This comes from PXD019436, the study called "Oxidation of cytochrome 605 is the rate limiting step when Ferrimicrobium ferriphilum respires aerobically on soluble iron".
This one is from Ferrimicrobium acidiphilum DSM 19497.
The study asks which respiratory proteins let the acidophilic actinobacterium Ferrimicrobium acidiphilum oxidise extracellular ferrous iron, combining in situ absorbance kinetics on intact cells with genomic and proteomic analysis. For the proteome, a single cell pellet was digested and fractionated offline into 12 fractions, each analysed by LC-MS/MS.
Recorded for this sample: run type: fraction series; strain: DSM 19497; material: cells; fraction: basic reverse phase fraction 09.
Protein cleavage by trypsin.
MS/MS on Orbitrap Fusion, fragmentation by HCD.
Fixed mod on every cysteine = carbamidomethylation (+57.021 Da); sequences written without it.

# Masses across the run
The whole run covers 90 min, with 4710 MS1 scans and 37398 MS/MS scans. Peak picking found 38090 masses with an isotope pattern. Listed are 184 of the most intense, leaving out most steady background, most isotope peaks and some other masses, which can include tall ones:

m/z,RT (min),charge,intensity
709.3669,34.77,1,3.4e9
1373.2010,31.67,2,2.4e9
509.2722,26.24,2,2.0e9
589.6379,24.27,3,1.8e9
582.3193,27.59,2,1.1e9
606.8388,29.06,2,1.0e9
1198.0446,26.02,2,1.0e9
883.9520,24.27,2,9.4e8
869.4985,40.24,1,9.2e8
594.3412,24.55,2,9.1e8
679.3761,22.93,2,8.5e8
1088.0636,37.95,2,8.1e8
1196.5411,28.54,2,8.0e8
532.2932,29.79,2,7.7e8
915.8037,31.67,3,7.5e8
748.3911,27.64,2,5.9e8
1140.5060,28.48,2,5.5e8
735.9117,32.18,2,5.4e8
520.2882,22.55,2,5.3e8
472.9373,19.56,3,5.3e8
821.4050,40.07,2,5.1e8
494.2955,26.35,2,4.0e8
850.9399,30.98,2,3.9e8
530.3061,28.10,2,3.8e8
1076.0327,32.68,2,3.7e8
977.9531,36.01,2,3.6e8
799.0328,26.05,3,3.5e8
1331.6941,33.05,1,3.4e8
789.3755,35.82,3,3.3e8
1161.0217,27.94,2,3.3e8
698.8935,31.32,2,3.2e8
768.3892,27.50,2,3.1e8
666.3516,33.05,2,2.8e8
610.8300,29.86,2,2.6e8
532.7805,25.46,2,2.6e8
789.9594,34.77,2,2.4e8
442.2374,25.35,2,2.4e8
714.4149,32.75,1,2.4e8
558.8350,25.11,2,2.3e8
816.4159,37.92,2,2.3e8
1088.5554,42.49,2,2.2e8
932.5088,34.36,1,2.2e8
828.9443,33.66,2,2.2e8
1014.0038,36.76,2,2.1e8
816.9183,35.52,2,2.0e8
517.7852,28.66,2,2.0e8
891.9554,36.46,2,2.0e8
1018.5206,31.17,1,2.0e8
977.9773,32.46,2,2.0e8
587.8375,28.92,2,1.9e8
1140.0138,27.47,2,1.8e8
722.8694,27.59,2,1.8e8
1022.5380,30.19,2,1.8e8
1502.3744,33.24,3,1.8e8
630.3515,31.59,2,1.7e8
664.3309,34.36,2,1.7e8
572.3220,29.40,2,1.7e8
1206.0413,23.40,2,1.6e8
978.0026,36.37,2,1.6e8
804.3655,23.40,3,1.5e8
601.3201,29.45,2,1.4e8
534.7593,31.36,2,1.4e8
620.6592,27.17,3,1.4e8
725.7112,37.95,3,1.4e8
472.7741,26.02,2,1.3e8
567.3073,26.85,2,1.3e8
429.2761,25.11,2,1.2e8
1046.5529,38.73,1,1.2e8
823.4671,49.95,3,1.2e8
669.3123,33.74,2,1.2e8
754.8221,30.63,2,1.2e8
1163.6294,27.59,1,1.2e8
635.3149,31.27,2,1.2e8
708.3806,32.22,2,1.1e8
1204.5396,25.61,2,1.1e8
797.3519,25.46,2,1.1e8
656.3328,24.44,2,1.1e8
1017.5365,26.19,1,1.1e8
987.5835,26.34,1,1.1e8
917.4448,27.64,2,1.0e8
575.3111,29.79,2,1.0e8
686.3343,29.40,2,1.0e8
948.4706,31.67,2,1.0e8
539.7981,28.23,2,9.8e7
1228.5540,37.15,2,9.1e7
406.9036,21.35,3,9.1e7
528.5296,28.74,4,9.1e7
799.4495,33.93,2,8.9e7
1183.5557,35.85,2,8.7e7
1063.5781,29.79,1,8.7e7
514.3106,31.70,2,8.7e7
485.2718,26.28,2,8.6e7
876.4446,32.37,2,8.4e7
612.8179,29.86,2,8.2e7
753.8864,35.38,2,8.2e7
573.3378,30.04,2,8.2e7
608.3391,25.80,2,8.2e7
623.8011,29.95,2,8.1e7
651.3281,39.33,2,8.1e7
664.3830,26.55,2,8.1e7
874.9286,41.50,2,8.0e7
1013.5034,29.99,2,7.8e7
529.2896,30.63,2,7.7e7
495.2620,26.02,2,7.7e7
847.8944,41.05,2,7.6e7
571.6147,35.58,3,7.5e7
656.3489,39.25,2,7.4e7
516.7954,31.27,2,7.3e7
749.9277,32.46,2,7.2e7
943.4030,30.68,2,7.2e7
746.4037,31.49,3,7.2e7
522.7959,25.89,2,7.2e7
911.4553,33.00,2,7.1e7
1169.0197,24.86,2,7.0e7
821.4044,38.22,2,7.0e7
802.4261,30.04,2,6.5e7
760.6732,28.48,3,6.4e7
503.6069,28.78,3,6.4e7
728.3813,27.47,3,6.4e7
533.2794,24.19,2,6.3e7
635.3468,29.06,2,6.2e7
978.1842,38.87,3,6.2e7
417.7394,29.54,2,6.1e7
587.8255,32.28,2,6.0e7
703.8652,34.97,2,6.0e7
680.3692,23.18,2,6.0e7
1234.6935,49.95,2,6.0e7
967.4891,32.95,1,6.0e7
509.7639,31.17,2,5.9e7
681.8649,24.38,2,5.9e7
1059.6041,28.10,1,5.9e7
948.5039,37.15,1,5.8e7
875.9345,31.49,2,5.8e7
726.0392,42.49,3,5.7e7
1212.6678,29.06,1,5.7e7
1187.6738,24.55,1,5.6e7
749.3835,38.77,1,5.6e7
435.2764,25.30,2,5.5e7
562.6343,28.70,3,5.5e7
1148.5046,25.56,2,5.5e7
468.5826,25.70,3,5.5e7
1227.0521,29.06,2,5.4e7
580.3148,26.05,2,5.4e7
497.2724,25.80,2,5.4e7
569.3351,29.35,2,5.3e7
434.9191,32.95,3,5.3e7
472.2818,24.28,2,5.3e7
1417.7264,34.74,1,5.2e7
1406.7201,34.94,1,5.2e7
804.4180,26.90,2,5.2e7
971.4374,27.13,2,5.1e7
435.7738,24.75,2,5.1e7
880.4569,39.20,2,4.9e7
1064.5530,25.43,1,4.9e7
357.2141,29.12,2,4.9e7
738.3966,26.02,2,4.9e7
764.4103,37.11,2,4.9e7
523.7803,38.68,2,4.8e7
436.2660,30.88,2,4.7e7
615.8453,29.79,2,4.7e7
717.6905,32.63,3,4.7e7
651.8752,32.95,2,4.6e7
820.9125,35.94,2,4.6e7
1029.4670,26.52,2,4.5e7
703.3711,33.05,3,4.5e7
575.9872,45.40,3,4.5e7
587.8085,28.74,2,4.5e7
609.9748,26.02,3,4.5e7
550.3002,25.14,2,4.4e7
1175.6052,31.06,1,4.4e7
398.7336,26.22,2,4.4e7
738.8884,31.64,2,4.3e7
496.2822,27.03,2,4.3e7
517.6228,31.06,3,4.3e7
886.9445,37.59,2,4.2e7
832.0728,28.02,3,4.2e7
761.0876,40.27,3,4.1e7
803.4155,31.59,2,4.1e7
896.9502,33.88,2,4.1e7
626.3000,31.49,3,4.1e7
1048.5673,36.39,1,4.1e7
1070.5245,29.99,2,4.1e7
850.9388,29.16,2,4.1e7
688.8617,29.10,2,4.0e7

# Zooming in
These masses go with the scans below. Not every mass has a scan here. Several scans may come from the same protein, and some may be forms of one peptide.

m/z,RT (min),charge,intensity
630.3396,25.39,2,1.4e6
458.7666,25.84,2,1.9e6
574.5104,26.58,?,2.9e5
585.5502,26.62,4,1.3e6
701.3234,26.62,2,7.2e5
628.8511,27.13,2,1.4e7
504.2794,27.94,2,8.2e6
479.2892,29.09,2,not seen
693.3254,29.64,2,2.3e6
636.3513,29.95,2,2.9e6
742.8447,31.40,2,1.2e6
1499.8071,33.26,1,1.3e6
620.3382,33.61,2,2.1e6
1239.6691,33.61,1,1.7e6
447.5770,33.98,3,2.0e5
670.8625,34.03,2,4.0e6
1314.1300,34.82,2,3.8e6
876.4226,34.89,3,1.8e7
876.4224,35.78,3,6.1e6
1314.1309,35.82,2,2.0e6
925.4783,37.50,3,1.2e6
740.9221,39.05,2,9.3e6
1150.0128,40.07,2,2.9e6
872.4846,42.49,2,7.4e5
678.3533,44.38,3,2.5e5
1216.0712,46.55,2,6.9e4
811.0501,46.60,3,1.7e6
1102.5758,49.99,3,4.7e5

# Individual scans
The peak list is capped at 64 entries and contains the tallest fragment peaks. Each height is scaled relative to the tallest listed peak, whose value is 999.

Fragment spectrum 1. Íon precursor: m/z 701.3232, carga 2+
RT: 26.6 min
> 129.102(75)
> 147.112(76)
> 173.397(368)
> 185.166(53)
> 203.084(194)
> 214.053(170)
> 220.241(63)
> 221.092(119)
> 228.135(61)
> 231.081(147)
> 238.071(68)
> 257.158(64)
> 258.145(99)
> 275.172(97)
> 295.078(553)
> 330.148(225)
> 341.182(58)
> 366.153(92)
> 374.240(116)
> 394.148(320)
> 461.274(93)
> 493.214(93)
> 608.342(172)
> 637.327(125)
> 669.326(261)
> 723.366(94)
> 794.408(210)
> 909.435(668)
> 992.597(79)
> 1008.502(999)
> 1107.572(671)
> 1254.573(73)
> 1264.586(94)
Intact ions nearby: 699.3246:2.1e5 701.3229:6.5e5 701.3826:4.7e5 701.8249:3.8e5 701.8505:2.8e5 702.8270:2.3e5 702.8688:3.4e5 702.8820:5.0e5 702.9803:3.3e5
Plausible peptides: {"M(+15.99)M(+15.99)VVDADFSVQK": "very high"}
Fragment annotation:
129.10: y1-H2O
147.11: y1
228.14: internal VQ
231.08: b2-CH4SO
258.15: y2-NH3
275.17: y2
295.08: b2
330.15: b3-CH4SO
366.15: a3
374.24: y3
394.15: b3
461.27: y4
493.21: b4
608.34: y5
669.33: precursor-CH4SO^2
723.37: y6
794.41: y7
909.44: y8
1008.50: y9
1107.57: y10

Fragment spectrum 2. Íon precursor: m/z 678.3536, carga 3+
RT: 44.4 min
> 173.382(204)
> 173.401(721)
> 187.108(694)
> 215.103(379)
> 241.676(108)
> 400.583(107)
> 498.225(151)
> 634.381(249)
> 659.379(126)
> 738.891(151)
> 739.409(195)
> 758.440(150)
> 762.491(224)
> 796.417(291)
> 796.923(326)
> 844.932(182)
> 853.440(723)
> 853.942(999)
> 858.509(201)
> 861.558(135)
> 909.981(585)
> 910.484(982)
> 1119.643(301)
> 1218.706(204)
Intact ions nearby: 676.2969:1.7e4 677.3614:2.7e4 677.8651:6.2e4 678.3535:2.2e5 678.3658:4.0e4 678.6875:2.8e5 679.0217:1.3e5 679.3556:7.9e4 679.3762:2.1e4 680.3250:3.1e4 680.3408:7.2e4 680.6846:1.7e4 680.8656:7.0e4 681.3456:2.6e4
Plausible peptides: {"DVINDEEVEEVFAVLGKK": "high"}
Fragment annotation:
187.11: a2
215.10: b2
762.49: y7
796.42: y14^2
796.92: y14^2 iso1
844.93: y15-NH3^2
853.44: y15^2
853.94: y15^2 iso1
861.56: y8
909.98: y16^2
910.48: y16^2 iso1
1119.64: y10
1218.71: y11

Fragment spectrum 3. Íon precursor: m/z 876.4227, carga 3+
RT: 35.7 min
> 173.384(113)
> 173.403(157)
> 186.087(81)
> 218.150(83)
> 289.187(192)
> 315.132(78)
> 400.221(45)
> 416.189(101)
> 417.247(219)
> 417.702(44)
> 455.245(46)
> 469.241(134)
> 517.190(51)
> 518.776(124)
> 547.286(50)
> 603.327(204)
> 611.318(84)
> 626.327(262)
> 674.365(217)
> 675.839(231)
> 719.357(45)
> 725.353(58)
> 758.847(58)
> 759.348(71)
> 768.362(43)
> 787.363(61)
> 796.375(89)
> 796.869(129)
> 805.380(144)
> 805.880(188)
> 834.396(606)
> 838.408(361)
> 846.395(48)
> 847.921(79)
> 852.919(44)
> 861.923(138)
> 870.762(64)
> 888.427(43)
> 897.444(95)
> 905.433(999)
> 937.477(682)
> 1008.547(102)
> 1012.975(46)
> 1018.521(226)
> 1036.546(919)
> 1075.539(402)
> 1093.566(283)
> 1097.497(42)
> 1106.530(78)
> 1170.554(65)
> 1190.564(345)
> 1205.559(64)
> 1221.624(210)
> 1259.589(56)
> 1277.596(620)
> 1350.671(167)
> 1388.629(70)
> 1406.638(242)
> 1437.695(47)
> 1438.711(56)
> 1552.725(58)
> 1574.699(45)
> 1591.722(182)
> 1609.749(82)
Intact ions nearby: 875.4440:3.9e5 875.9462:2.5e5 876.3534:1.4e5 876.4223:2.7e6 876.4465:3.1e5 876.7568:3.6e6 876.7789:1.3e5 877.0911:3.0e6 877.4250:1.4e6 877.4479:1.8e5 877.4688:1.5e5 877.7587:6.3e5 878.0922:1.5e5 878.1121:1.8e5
Plausible peptides: {"DSGRPLPDVVGQESN(+0.98)GLACAWQAAK": "very high"}
Fragment annotation:
186.09: internal GQ
218.15: y2
289.19: y3
315.13: internal GQE
400.22: y4-NH3
416.19: b4
417.25: y4
417.70: y7^2
469.24: b9^2
518.78: b10^2
547.29: b11^2
603.33: y5
611.32: b12^2
626.33: b6
674.37: y6
675.84: b13^2
719.36: b14^2
758.85: y14-H2O^2
759.35: y14-NH3^2
768.36: b15-NH3^2
787.36: y15-H2O^2
796.87: b16-NH3^2
805.38: b16^2
805.88: b16^2 iso1
834.40: y7
838.41: b8
852.92: b17-H2O^2
861.92: b17^2
888.43: b18-H2O^2
897.44: b18^2
905.43: y8
937.48: b9
1008.55: a10
1012.98: b20^2
1018.52: y9
1036.55: b10
1075.54: y10
1093.57: b11
1097.50: b21-NH3^2
1190.56: y11
1205.56: b23^2
1221.62: b12
1259.59: y12-H2O
1277.60: y12
1350.67: b13
1388.63: y13-H2O
1406.64: y13
1437.70: b14
1552.73: b15
1574.70: y15-NH3
1591.72: y15
1609.75: b16

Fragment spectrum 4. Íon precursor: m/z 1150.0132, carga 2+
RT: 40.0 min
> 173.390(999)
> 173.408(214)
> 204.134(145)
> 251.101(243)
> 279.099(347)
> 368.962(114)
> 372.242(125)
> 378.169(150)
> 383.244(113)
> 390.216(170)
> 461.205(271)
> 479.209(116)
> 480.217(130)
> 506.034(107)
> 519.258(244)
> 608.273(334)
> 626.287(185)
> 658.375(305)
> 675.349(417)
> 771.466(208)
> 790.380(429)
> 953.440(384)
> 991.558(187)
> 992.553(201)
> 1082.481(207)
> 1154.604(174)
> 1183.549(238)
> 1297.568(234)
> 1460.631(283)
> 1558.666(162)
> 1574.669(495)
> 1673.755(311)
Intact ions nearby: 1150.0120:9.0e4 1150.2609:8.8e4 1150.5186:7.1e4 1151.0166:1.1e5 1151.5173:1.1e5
Plausible peptides: {"DYVTFVNYNTEYN(+0.98)GVEWGK": "very high"}
Fragment annotation:
204.13: y2
251.10: a2
279.10: b2
378.17: b3
390.22: y3
461.21: b4-H2O
479.21: b4
519.26: y4
608.27: b5-H2O
626.29: b5
675.35: y6
790.38: y7
953.44: y8
1082.48: y9
1183.55: y10
1297.57: y11
1460.63: y12
1574.67: y13
1673.76: y14

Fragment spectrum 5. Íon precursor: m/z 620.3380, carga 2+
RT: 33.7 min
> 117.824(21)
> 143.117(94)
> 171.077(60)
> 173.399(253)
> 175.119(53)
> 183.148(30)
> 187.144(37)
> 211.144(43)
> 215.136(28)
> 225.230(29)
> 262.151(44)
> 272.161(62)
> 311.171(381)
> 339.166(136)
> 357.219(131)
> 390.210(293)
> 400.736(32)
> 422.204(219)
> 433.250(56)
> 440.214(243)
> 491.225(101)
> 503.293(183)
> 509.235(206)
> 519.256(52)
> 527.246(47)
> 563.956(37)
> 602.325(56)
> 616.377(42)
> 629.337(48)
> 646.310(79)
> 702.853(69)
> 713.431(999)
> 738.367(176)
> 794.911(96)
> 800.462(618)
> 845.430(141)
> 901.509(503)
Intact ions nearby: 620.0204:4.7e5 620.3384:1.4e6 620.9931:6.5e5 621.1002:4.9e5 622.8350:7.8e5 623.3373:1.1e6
Plausible peptides: {"(-17.03)-QGGITSPIIGASR": "very high"}
Fragment annotation:
175.12: y1
183.15: internal PI-CO
211.14: internal PI
262.15: y2
272.16: internal GIT
311.17: a4
339.17: b4
357.22: y7^2
390.21: y4
400.74: y8^2
422.20: b5-H2O
440.21: b5
503.29: y5
509.24: b6-H2O
527.25: b6
616.38: y6
713.43: y7
800.46: y8
901.51: y9

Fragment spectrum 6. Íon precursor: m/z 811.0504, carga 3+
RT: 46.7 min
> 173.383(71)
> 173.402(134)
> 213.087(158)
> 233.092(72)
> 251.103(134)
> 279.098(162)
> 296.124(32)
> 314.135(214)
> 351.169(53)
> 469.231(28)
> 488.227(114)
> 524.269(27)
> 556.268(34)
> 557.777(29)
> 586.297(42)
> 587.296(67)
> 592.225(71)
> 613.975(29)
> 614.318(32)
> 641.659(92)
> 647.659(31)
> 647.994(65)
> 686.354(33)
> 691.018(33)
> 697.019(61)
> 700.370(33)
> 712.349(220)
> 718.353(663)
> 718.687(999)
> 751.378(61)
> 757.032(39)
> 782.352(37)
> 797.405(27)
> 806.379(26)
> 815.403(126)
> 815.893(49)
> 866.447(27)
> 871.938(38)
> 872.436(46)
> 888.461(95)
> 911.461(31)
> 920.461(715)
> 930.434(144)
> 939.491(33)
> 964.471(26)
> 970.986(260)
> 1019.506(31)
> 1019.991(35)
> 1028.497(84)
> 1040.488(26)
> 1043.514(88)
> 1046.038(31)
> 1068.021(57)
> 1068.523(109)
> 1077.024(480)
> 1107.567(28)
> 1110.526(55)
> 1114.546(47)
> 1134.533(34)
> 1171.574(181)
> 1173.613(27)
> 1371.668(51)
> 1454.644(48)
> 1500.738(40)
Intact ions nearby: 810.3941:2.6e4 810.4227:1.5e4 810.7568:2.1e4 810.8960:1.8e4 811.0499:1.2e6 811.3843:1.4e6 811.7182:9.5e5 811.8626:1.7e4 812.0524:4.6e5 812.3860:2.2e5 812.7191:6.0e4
Plausible peptides: {"YDPDTPLEESLGALDDLVHM(+15.99)GK": "very high"}
Fragment annotation:
213.09: internal DP
251.10: a2
279.10: b2
296.12: internal PDT-H2O
314.14: internal PDT
351.17: y3
469.23: internal PLEE
488.23: y4
524.27: internal PDTPL
557.78: y10^2
586.30: y11^2
587.30: y5
592.23: b5
686.35: y13^2
700.37: y6
718.35: y20^3
718.69: y20^3 iso1
797.41: y7-H2O
806.38: y15-H2O^2
815.40: y7
871.94: y16^2
872.44: y16^2 iso1
888.46: y17-CH4SO^2
911.46: y17-H2O^2
920.46: y17^2
930.43: y8
970.99: y18^2
1019.51: y19-H2O^2
1019.99: y19-NH3^2
1028.50: y19^2
1043.51: y9
1068.02: y20-H2O^2
1068.52: y20-NH3^2
1077.02: y20^2
1114.55: y10
1134.53: y21^2
1171.57: y11
1500.74: y14

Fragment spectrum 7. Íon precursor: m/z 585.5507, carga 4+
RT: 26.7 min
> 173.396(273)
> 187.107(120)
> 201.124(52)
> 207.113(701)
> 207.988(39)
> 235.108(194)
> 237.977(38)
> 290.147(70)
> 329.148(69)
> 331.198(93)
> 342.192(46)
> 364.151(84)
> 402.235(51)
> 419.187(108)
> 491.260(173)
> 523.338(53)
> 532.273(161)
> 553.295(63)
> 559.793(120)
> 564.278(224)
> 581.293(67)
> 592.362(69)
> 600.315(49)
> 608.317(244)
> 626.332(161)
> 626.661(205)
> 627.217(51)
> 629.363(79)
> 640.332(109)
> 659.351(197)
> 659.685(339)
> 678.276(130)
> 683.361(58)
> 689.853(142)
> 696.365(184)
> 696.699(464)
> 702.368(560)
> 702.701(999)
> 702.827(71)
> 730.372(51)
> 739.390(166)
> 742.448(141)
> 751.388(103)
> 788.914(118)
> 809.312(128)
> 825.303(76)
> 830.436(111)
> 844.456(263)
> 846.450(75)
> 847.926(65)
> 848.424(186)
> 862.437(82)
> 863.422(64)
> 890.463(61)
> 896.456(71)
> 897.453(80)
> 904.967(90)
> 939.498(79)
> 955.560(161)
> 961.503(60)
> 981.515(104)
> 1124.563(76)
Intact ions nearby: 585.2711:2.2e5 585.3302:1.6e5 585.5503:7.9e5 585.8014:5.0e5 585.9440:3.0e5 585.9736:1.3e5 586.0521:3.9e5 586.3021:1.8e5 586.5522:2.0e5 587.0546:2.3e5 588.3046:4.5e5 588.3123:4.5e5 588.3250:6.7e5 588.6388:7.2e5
Plausible peptides: {"SFEVGDKVVYPHHGAAIIEDR": "very high"}
Fragment annotation:
207.11: a2
235.11: b2
290.15: y2
364.15: b3
419.19: y3
491.26: y9^2
532.27: y4
559.79: y10^2
581.29: precursor-NH3^4
608.32: y11^2
626.33: y17^3
626.66: y17^3 iso1
659.35: y18^3
659.69: y18^3 iso1
689.85: y12^2
702.37: y19^3
702.70: y19^3 iso1
730.37: y13-H2O^2
739.39: y13^2
751.39: y20^3
788.91: y14^2
844.46: y8
847.93: b16^2
862.44: b8
961.50: b9
981.52: y9
1124.56: b10
Apparently also in the isolation window: DVGGVIQVAPSK/2 at m/z 585.33, with b4 329.15, y3 331.20, y4 402.24, y6 629.36, y7 742.45, y10 955.56

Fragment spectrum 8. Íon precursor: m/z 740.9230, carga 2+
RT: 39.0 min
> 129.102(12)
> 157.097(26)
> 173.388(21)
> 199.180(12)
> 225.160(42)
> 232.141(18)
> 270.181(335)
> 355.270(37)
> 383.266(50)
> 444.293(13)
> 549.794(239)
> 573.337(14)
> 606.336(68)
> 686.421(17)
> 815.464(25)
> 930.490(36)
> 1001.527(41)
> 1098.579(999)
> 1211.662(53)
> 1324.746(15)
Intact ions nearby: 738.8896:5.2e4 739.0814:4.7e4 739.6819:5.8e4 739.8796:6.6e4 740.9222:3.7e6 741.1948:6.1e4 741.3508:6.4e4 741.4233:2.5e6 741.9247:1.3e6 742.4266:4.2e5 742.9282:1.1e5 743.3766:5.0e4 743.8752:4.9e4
Plausible peptides: {"GVLLPADELELVGR": "very high"}
Fragment annotation:
129.10: a2
157.10: b2
232.14: y2
270.18: b3
355.27: a4
383.27: b4
444.29: y4
549.79: y10^2
573.34: y5
606.34: y11^2
686.42: y6
815.46: y7
930.49: y8
1001.53: y9
1098.58: y10
1211.66: y11
1324.75: y12

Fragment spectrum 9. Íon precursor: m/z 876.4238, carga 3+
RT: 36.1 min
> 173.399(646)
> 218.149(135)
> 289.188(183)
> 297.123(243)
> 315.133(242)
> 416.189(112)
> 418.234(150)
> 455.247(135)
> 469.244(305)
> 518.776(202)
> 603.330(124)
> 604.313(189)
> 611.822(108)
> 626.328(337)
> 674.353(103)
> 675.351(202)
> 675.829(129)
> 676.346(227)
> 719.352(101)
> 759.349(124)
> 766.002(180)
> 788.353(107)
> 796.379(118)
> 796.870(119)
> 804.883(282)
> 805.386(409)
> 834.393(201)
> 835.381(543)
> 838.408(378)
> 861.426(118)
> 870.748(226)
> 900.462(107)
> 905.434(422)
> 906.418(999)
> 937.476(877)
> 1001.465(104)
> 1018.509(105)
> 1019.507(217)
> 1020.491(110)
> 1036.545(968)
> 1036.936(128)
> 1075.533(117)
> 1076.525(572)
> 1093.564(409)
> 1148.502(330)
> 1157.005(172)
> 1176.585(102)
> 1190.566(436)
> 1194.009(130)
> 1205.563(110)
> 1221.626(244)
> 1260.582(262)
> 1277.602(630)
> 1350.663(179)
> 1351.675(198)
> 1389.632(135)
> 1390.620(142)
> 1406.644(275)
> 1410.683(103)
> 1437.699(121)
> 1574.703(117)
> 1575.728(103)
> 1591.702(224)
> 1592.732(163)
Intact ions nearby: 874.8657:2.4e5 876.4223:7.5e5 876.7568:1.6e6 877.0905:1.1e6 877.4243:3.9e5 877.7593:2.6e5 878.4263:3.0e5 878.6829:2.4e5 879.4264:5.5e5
The same precursor as scan 3 and at about the same time. A modification may sit on another residue here, which would move the fragments between the two sites. Recurring here: scan 3's b14^2, b23^2, y2, y3, y11, y12, y13 and y15.
Plausible peptides: {"DSGRPLPDVVGQESNGLACAWQ(+0.98)AAK": "very high"}
Fragment annotation:
218.15: y2
289.19: y3
297.12: internal GQE-H2O
315.13: internal GQE
416.19: b4
418.23: y4
469.24: b9^2
518.78: b10^2
604.31: y5
626.33: b6
675.35: y6
675.83: b13^2
719.35: b14^2
759.35: y14-NH3^2
796.38: b16-NH3^2
804.88: b16^2
805.39: b16^2 iso1
835.38: y7
838.41: b8
861.43: b17^2
870.75: precursor-NH3^3
906.42: y8
937.48: b9
1001.47: y19^2
1019.51: y9
1036.55: b10
1076.53: y10
1093.56: b11
1190.57: y11
1205.56: b23^2
1221.63: b12
1260.58: y12-NH3
1277.60: y12
1350.66: b13
1351.68: b13 iso1
1389.63: y13-NH3
1406.64: y13
1437.70: b14
1574.70: y15-NH3
1591.70: y15

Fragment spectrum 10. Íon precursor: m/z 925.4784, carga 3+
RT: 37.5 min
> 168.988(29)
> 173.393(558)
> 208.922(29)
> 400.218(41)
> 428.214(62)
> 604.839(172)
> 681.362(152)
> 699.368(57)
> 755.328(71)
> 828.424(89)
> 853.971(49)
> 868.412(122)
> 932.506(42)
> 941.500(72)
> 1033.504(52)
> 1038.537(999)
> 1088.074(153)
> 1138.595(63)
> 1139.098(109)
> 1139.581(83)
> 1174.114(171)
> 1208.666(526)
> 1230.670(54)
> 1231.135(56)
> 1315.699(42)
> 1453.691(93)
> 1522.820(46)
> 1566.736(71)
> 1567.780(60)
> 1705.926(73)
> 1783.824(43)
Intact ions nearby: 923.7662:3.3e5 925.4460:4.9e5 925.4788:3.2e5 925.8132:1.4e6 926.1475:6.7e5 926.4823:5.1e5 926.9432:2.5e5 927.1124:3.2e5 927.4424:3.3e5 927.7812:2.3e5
Plausible peptides: {"GAN(+0.98)AIATVPDASPSAELPGIISATQ(+0.98)HGVK": "high"}
Fragment annotation:
400.22: a5
428.21: b5
604.84: y12^2
681.36: b8-H2O
699.37: b8
828.42: y8
932.51: y19^2
941.50: y9
1038.54: y21^2
1088.07: y22^2
1138.60: y23^2
1139.10: y23^2 iso1
1174.11: y24^2
1208.67: y12
1230.67: y25^2
1453.69: b16
1705.93: y17

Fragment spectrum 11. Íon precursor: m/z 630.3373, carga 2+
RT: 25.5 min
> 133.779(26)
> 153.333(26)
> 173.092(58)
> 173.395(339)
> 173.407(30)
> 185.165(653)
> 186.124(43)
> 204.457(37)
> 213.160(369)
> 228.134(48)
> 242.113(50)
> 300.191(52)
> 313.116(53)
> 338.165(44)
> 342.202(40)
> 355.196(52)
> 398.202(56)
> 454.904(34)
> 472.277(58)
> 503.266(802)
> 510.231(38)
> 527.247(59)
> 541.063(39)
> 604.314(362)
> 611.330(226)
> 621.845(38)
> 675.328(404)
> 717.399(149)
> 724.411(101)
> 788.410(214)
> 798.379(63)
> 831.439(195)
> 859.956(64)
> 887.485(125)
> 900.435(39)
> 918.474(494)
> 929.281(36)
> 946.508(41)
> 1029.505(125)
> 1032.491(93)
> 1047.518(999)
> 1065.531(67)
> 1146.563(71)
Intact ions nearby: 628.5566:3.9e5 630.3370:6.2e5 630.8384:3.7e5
Plausible peptides: {"LVESNLTPCVK": "very high"}
Fragment annotation:
185.17: a2
213.16: b2
228.13: internal NL
342.20: b3
503.27: y4
604.31: y5
717.40: y6
831.44: y7
918.47: y8
1029.51: y9-H2O
1047.52: y9
Apparently also in the isolation window: ATSLVIPAM(+15.99)QGR/2 at m/z 630.34, with b2 173.09, b5 472.28, y6 675.33, y7 788.41, y8 887.49

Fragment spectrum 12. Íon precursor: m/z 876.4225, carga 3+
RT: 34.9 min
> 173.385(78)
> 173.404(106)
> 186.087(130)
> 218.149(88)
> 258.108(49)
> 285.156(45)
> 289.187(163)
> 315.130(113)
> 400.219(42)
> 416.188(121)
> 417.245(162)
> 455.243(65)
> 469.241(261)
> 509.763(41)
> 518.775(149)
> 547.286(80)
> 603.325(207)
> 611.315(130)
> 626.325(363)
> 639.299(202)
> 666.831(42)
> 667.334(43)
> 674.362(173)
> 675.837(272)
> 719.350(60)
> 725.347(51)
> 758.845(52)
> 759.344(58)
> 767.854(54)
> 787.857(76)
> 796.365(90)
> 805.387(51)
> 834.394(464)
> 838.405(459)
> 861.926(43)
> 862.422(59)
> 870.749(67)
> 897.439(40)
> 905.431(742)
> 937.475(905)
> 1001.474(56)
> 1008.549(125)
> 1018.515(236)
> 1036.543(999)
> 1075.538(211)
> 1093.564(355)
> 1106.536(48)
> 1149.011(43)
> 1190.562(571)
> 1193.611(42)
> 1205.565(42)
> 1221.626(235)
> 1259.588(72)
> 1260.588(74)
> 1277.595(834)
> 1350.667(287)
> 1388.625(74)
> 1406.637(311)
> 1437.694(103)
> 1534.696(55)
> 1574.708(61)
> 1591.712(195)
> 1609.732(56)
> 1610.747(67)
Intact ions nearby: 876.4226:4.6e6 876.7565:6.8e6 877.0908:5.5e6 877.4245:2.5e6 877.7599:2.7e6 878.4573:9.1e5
The same precursor as scan 3. The peaks in common include that scan's y7, y8, y9, y10, y11, y12, y13 and y15.
Plausible peptides: {"DSGRPLPDVVGQESN(+0.98)GLACAWQAAK": "very high"}
Fragment annotation:
186.09: internal GQ
218.15: y2
258.11: internal QE
285.16: internal VGQ
289.19: y3
315.13: internal GQE
400.22: y4-NH3
416.19: b4
417.25: y4
469.24: b9^2
509.76: y9^2
518.78: b10^2
547.29: b11^2
603.33: y5
611.32: b12^2
626.33: b6
639.30: y12^2
666.83: b13-H2O^2
667.33: b13-H2O^2 iso1
674.36: y6
675.84: b13^2
719.35: b14^2
758.85: y14-H2O^2
759.34: y14-NH3^2
767.85: y14^2
796.37: y15^2
834.39: y7
838.41: b8
861.93: b17^2
862.42: b17^2 iso1
870.75: precursor-NH3^3
897.44: b18^2
905.43: y8
937.48: b9
1001.47: y19^2
1008.55: a10
1018.52: y9
1036.54: b10
1075.54: y10
1093.56: b11
1106.54: y21^2
1190.56: y11
1205.57: b23^2
1221.63: b12
1259.59: y12-H2O
1260.59: y12-H2O iso1
1277.60: y12
1350.67: b13
1388.63: y13-H2O
1406.64: y13
1437.69: b14
1534.70: y14
1591.71: y15
1609.73: b16
1610.75: b16 iso1

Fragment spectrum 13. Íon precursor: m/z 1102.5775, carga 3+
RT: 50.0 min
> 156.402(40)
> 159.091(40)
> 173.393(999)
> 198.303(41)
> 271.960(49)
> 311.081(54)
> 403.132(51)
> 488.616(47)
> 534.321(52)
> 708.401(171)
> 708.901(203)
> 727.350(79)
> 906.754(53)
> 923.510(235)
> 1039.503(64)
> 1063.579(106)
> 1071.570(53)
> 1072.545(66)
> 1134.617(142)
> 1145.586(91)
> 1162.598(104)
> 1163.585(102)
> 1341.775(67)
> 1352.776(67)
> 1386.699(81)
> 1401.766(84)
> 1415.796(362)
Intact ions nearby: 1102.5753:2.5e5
Plausible peptides: {"LLTGYNVNTWPVTNWEPALAQTVM(+15.99)SGLLAK picked at isotope +2": "low"}
Fragment annotation:
159.09: imm(W)
708.40: y14^2
708.90: y14^2 iso1
1063.58: y10
1071.57: y20^2
1134.62: y11
1162.60: b10
1415.80: y14

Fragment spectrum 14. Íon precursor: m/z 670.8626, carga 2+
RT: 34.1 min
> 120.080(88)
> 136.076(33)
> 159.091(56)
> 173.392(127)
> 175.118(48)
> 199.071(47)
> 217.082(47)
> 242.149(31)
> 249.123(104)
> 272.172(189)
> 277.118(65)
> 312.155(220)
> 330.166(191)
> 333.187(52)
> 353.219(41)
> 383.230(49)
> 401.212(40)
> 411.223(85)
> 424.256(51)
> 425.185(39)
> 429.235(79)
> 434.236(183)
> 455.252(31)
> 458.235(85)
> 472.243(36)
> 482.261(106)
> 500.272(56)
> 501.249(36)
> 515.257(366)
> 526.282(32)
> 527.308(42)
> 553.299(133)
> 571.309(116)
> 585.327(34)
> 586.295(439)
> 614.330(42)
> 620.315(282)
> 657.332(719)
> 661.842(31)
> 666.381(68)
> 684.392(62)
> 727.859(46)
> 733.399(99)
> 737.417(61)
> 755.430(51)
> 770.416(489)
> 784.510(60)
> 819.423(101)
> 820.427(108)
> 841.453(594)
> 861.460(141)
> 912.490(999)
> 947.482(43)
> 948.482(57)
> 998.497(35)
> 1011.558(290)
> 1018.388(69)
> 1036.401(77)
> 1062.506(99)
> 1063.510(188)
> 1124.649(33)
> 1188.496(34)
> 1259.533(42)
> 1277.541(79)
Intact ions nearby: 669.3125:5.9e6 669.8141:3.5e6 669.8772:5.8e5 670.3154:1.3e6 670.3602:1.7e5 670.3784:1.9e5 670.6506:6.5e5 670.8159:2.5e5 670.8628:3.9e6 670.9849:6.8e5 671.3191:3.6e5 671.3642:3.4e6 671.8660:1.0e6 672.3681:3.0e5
Plausible peptides: {"ESLVAALAAGGEPR": "very high"}
Fragment annotation:
175.12: y1
199.07: b2-H2O
217.08: b2
242.15: internal VAA
272.17: y2
312.16: b3-H2O
330.17: b3
401.21: y3
411.22: b4-H2O
429.24: b4
458.24: y4
482.26: b5-H2O
500.27: b5
515.26: y5
553.30: b6-H2O
571.31: b6
586.30: y6
657.33: y7
666.38: b7-H2O
684.39: b7
737.42: b8-H2O
755.43: b8
770.42: y8
841.45: y9
912.49: y10
1011.56: y11
1124.65: y12

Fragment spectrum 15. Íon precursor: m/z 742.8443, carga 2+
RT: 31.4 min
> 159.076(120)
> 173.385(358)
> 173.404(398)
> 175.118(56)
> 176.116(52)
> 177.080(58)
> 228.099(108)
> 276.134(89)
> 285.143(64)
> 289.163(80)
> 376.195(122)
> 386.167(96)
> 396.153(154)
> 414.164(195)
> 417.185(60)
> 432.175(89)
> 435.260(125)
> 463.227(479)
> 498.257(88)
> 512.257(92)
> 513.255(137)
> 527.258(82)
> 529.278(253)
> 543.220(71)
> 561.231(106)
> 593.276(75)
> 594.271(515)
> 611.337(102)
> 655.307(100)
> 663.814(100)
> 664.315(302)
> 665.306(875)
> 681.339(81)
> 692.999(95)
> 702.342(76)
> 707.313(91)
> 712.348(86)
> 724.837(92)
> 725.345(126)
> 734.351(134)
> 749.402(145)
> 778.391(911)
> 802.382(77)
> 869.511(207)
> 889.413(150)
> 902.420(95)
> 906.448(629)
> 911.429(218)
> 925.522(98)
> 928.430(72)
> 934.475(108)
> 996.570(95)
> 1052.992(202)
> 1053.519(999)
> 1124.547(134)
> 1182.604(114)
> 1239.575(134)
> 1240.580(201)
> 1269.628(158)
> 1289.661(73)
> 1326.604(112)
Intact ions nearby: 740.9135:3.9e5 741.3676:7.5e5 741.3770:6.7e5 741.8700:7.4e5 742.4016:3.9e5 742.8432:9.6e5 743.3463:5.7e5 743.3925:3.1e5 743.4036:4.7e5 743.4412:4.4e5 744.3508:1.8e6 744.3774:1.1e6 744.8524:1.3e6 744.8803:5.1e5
Plausible peptides: {"GTSN(+0.98)AFQLAMSSNR": "very high"}
Fragment annotation:
159.08: b2
175.12: y1
228.10: b3-H2O
276.13: internal FQ
289.16: y2
376.20: y3
414.16: b5-H2O
432.18: b5
463.23: y4
527.26: y9^2
561.23: b6-H2O
594.27: y5
655.31: y12-NH3^2
663.81: y12^2
665.31: y6
707.31: b7
778.39: y7
802.38: b8-H2O
889.41: y8-NH3
906.45: y8
1053.52: y9
1124.55: y10
1239.58: y11
1240.58: y11 iso1
1326.60: y12

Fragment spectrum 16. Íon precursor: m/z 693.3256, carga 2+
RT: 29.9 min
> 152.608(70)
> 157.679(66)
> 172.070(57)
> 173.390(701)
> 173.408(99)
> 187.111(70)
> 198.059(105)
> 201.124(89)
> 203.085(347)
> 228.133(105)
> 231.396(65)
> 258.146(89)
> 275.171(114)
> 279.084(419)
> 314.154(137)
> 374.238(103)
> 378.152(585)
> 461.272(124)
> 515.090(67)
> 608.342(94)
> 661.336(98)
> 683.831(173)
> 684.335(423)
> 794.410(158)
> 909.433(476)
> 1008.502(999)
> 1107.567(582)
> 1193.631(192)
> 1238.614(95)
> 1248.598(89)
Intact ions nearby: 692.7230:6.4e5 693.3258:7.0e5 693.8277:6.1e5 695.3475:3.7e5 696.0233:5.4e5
Relative to scan 1, the neutral mass is about 16.00 Da lighter. Recurring here: that scan's y2, y3, y4, y5, y7, y8, y9 and y10. Moved by the same mass: scan 1's b2 to 279.08, b3 to 378.15.
Plausible peptides: {"M(+15.99)MVVDADFSVQK": "moderate", "MM(+15.99)VVDADFSVQK": "very low"}
Fragment annotation (first sequence):
228.13: internal VQ
258.15: y2-NH3
275.17: y2
279.08: b2
314.15: b3-CH4SO
374.24: y3
378.15: b3
461.27: y4
608.34: y5
794.41: y7
909.43: y8
1008.50: y9
1107.57: y10
1238.61: y11

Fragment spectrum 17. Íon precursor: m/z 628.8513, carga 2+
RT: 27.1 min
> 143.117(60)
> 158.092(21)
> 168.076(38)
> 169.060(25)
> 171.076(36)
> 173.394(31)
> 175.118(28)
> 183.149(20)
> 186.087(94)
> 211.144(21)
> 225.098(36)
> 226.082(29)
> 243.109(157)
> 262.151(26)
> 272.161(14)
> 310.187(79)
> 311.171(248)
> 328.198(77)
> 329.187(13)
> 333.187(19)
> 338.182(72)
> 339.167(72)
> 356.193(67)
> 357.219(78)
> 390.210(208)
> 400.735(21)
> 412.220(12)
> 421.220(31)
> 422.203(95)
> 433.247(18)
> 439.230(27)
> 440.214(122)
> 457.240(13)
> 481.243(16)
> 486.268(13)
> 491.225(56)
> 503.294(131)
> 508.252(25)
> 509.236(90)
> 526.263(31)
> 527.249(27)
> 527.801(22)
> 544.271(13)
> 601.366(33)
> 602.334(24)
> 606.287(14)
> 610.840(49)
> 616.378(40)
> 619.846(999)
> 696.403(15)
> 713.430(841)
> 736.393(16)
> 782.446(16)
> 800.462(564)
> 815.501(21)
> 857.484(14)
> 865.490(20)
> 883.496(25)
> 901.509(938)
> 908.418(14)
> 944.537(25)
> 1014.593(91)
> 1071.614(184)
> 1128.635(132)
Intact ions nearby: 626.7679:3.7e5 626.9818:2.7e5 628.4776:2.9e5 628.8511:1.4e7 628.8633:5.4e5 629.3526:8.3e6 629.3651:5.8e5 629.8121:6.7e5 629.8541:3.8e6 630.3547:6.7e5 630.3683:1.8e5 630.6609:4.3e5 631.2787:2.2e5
Against scan 5, this peptide measures about 17.03 Da heavier. Recurring here: scan 5's y4, y5, y6, y7, y7^2, y8, y8^2 and y9. Moved by the same mass: that scan's b4 to 356.19, b5 to 457.24, b6 to 544.27.
Plausible peptides: {"QGGITSPIIGASR": "very high"}
Fragment annotation:
158.09: a2
168.08: b2-H2O
169.06: b2-NH3
175.12: y1
183.15: internal PI-CO
186.09: b2
211.14: internal PI
225.10: b3-H2O
226.08: b3-NH3
243.11: b3
262.15: y2
272.16: internal GIT
328.20: a4
333.19: y3
338.18: b4-H2O
339.17: b4-NH3
356.19: b4
357.22: y7^2
390.21: y4
400.74: y8^2
439.23: b5-H2O
440.21: b5-NH3
457.24: b5
486.27: y5-NH3
503.29: y5
526.26: b6-H2O
527.25: b6-NH3
527.80: y11-NH3^2
544.27: b6
616.38: y6
619.85: precursor-H2O^2
696.40: y7-NH3
713.43: y7
736.39: b8-H2O
782.45: y8-H2O
800.46: y8
883.50: y9-H2O
901.51: y9
1014.59: y10
1071.61: y11
1128.64: y12

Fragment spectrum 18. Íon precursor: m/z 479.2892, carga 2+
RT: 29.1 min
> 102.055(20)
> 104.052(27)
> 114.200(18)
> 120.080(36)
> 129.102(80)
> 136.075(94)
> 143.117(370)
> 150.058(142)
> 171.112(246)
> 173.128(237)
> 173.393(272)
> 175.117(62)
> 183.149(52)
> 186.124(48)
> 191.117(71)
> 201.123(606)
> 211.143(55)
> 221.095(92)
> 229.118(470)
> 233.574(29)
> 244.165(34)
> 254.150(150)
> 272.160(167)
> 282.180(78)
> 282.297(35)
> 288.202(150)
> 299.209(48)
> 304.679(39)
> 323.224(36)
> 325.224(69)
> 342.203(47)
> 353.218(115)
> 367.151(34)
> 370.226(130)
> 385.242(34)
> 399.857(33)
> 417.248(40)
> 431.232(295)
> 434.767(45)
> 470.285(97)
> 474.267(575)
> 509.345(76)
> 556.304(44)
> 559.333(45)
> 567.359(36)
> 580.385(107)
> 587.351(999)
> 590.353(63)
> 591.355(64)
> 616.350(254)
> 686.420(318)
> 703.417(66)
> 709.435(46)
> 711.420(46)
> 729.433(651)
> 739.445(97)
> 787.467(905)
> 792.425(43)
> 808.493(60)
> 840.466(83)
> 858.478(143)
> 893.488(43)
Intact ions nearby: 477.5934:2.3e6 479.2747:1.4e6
Plausible peptides: {"AVTVLGQ(+0.98)IR": "very high"}
Fragment annotation:
143.12: a2
171.11: b2
173.13: internal VT-CO
175.12: y1
201.12: internal VT
244.17: a3
254.15: b3-H2O
272.16: b3
288.20: y2
353.22: b4-H2O
417.25: y3
434.77: y8-H2O^2
470.29: precursor-H2O^2
474.27: y4
587.35: y5
686.42: y6
787.47: y7

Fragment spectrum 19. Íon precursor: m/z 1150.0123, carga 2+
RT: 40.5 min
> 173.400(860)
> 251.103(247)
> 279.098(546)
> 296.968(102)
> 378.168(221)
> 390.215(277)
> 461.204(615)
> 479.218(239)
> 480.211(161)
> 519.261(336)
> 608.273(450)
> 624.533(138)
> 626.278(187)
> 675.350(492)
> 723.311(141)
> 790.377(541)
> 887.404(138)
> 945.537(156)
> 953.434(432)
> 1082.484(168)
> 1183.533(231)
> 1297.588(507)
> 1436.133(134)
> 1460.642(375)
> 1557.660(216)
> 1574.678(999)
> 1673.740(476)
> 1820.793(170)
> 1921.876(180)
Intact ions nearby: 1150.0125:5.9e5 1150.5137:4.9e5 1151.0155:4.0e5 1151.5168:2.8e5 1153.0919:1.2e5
Same precursor as scan 4. Recurring here: that scan's y7, y8, y9, y10, y11, y12, y13 and y14.
Plausible peptides: {"DYVTFVNYNTEYN(+0.98)GVEWGK": "very high"}
Fragment annotation:
251.10: a2
279.10: b2
378.17: b3
390.22: y3
461.20: b4-H2O
479.22: b4
519.26: y4
608.27: b5-H2O
626.28: b5
675.35: y6
790.38: y7
953.43: y8
1082.48: y9
1183.53: y10
1297.59: y11
1460.64: y12
1557.66: y13-NH3
1574.68: y13
1673.74: y14
1820.79: y15
1921.88: y16

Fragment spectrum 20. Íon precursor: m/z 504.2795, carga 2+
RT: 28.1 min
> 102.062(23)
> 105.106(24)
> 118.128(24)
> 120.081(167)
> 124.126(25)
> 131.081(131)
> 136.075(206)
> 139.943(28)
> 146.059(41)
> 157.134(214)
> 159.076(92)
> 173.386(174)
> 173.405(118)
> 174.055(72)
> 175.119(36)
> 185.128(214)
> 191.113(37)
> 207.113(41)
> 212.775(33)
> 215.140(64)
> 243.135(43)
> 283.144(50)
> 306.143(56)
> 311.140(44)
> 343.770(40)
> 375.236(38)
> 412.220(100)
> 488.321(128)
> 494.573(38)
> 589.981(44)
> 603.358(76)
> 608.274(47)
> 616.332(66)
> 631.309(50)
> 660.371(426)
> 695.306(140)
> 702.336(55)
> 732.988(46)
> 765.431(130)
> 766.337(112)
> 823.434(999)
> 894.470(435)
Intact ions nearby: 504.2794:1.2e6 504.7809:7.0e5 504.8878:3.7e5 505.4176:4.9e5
Plausible peptides: {"IAYGDLTVR": "very high"}
Fragment annotation:
136.08: imm(Y)
157.13: a2
175.12: y1
185.13: b2
215.14: internal LT
375.24: y3
412.22: y7^2
488.32: y4
660.37: y6
823.43: y7
894.47: y8

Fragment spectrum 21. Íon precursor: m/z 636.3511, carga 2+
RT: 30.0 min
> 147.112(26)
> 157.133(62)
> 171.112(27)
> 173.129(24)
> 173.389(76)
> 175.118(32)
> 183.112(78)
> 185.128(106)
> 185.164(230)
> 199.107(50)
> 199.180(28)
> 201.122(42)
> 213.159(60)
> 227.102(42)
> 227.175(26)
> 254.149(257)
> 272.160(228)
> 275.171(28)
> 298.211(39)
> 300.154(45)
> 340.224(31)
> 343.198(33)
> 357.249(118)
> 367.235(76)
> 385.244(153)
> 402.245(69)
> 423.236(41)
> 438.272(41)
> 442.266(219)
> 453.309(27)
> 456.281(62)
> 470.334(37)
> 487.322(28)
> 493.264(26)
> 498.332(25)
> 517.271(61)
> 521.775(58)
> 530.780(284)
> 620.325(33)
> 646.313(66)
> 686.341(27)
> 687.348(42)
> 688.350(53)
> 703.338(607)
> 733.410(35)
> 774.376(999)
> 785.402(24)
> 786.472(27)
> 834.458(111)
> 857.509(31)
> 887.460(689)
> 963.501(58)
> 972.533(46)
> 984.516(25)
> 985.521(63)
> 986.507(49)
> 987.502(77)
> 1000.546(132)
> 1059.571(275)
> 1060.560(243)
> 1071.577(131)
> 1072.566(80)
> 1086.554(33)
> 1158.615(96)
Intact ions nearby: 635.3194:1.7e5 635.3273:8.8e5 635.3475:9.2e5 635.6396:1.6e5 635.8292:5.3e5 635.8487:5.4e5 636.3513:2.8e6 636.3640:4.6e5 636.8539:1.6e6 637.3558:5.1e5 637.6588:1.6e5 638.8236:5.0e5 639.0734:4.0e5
Plausible peptides: {"LSALLAGEDNIR": "very high"}
Fragment annotation:
157.13: internal AL-CO
173.13: a2
175.12: y1
183.11: b2-H2O
185.13: internal AL
199.18: internal LL-CO
201.12: b2
227.18: internal LL
254.15: b3-H2O
272.16: b3
298.21: internal ALL
357.25: a4
367.24: b4-H2O
385.24: b4
402.25: y3
470.33: a5
498.33: b5
517.27: y4
646.31: y5
703.34: y6
774.38: y7
887.46: y8
984.52: b10
1000.55: y9
1071.58: y10
1158.62: y11

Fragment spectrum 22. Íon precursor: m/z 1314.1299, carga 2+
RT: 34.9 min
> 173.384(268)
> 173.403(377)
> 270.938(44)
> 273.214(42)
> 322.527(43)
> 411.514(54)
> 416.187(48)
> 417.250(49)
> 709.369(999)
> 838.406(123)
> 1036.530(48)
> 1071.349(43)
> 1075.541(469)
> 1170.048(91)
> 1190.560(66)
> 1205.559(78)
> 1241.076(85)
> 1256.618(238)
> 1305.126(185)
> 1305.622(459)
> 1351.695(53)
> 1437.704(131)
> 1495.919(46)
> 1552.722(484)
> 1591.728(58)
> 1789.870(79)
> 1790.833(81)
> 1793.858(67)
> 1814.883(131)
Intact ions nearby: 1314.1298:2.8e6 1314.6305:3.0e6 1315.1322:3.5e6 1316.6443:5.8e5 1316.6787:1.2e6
The same neutral mass as scan 12, at another charge and at about the same time. The peaks in common include that scan's b8, b10, b14, b23^2, y4, y10, y11 and y15.
Plausible peptides: {"DSGRPLPDVVGQESN(+0.98)GLACAWQAAK": "high"}
Fragment annotation:
416.19: b4
417.25: y4
838.41: b8
1036.53: b10
1075.54: y10
1170.05: b22^2
1190.56: y11
1205.56: b23^2
1241.08: b24^2
1256.62: y24^2
1305.13: precursor-H2O^2
1305.62: precursor-NH3^2
1437.70: b14
1552.72: b15
1591.73: y15
1789.87: y17
1793.86: b18

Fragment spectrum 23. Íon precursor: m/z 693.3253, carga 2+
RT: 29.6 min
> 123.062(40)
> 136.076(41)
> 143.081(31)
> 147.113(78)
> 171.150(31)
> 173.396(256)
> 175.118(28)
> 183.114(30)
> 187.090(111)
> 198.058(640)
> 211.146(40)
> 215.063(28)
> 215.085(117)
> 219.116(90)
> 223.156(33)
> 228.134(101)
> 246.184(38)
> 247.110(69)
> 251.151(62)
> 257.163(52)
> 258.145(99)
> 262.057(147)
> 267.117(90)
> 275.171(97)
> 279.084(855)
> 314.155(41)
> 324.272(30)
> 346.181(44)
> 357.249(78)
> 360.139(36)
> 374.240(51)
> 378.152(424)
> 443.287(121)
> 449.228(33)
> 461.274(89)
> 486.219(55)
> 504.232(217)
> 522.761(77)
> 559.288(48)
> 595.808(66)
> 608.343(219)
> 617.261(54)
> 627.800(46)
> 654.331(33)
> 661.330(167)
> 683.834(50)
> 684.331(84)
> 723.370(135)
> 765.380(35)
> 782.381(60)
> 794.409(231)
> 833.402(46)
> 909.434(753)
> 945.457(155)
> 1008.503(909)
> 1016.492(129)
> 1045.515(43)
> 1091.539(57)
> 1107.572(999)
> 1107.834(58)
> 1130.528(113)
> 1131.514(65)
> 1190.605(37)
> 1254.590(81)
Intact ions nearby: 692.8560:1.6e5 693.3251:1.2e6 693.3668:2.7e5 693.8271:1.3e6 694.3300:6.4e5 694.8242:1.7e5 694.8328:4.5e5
Relative to scan 1, this peptide measures about 16.00 Da lighter. Recurring here: scan 1's y3, y4, y5, y6, y7, y8, y9 and y10. Moved by the same mass: that scan's b2 to 279.08, b3 to 378.15.
Plausible peptides: {"MM(+15.99)VVDADFSVQK": "high"}
Fragment annotation:
147.11: y1
215.09: b2-CH4SO
219.12: internal M(+15.99)V-CO
228.13: internal VQ
247.11: internal M(+15.99)V
257.16: y2-H2O
258.15: y2-NH3
275.17: y2
279.08: b2
314.16: b3-CH4SO
346.18: internal M(+15.99)VV
360.14: b3-H2O
374.24: y3
378.15: b3
461.27: y4
608.34: y5
661.33: precursor-CH4SO^2
723.37: y6
794.41: y7
909.43: y8
1008.50: y9
1107.57: y10
1190.61: y11-CH4SO

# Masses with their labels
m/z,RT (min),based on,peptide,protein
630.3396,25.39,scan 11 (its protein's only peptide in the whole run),LVESNLTPCVK,cutA (rests on one peptide)
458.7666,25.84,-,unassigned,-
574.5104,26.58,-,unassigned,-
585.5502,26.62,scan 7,SFEVGDKVVYPHHGAAIIEDR,carD
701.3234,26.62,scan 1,M(+15.99)M(+15.99)VVDADFSVQK,Periplasmic binding protein domain-containing protein (A0A0D8FQN3)
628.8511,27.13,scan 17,QGGITSPIIGASR,gpr3
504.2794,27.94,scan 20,IAYGDLTVR,carD
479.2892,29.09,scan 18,AVTVLGQ(+0.98)IR,aspS
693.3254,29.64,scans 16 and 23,MM(+15.99)VVDADFSVQK,Periplasmic binding protein domain-containing protein (A0A0D8FQN3)
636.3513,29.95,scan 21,LSALLAGEDNIR,aspS
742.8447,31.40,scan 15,GTSN(+0.98)AFQLAMSSNR,Periplasmic binding protein domain-containing protein (A0A0D8FQN3)
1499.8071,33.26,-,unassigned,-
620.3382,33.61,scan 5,(-17.03)-QGGITSPIIGASR,gpr3
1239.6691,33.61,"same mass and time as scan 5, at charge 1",(-17.03)-QGGITSPIIGASR,gpr3
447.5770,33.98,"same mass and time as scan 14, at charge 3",ESLVAALAAGGEPR,SEC-C motif protein (A0A0D8FU32)
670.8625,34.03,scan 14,ESLVAALAAGGEPR,SEC-C motif protein (A0A0D8FU32)
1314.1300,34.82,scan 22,DSGRPLPDVVGQESN(+0.98)GLACAWQAAK,Periplasmic binding protein domain-containing protein (A0A0D8FQN3)
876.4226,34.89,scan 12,DSGRPLPDVVGQESN(+0.98)GLACAWQAAK,Periplasmic binding protein domain-containing protein (A0A0D8FQN3)
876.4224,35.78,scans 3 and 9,DSGRPLPDVVGQESN(+0.98)GLACAWQAAK,Periplasmic binding protein domain-containing protein (A0A0D8FQN3)
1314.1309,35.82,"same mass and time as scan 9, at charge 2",DSGRPLPDVVGQESNGLACAWQ(+0.98)AAK,Periplasmic binding protein domain-containing protein (A0A0D8FQN3)
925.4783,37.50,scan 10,GAN(+0.98)AIATVPDASPSAELPGIISATQ(+0.98)HGVK,Periplasmic binding protein domain-containing protein (A0A0D8FQN3)
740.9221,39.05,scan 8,GVLLPADELELVGR,SEC-C motif protein (A0A0D8FU32)
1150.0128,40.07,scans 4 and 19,DYVTFVNYNTEYN(+0.98)GVEWGK,Periplasmic binding protein domain-containing protein (A0A0D8FQN3)
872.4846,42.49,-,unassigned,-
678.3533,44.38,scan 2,DVINDEEVEEVFAVLGKK,carD
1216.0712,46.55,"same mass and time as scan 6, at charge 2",YDPDTPLEESLGALDDLVHM(+15.99)GK,gpr3
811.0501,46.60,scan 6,YDPDTPLEESLGALDDLVHM(+15.99)GK,gpr3
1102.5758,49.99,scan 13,LLTGYNVNTWPVTNWEPALAQTVM(+15.99)SGLLAK picked at isotope +2 (uncertain),"Periplasmic binding protein domain-containing protein (A0A0D8FQN3), if the peptide is right"

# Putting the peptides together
- Scans 1, 3, 4, 9, 10, 12, 15, 16, 19, 22 and 23: 5 peptides of Periplasmic binding protein domain-containing protein (FEAC_28220, A0A0D8FQN3). These scans cover residues 104-115, 127-155, 170-188 and 286-324 of its 398 residues. Scan 13 may belong here too.
- Scans 2, 7 and 20: 3 peptides of RNA polymerase-binding transcription factor CarD (carD, A0A0D8FXJ4). These scans cover residues 2-22, 39-47 and 60-77 of its 159 residues.
- Scans 5, 6 and 17: 2 peptides of L-glyceraldehyde 3-phosphate reductase (gpr3, A0A0D8FSN1). These scans cover residues 130-151 and 283-295 of its 332 residues.
- Scans 8 and 14: 2 peptides of SEC-C motif protein (FEAC_18260, A0A0D8FU32). These scans cover residues 516-529 and 603-616 of its 837 residues.
- Scans 18 and 21: 2 peptides of Aspartate--tRNA(Asp/Asn) ligase (aspS, A0A0D8FR63). These scans cover residues 403-411 and 538-549 of its 589 residues.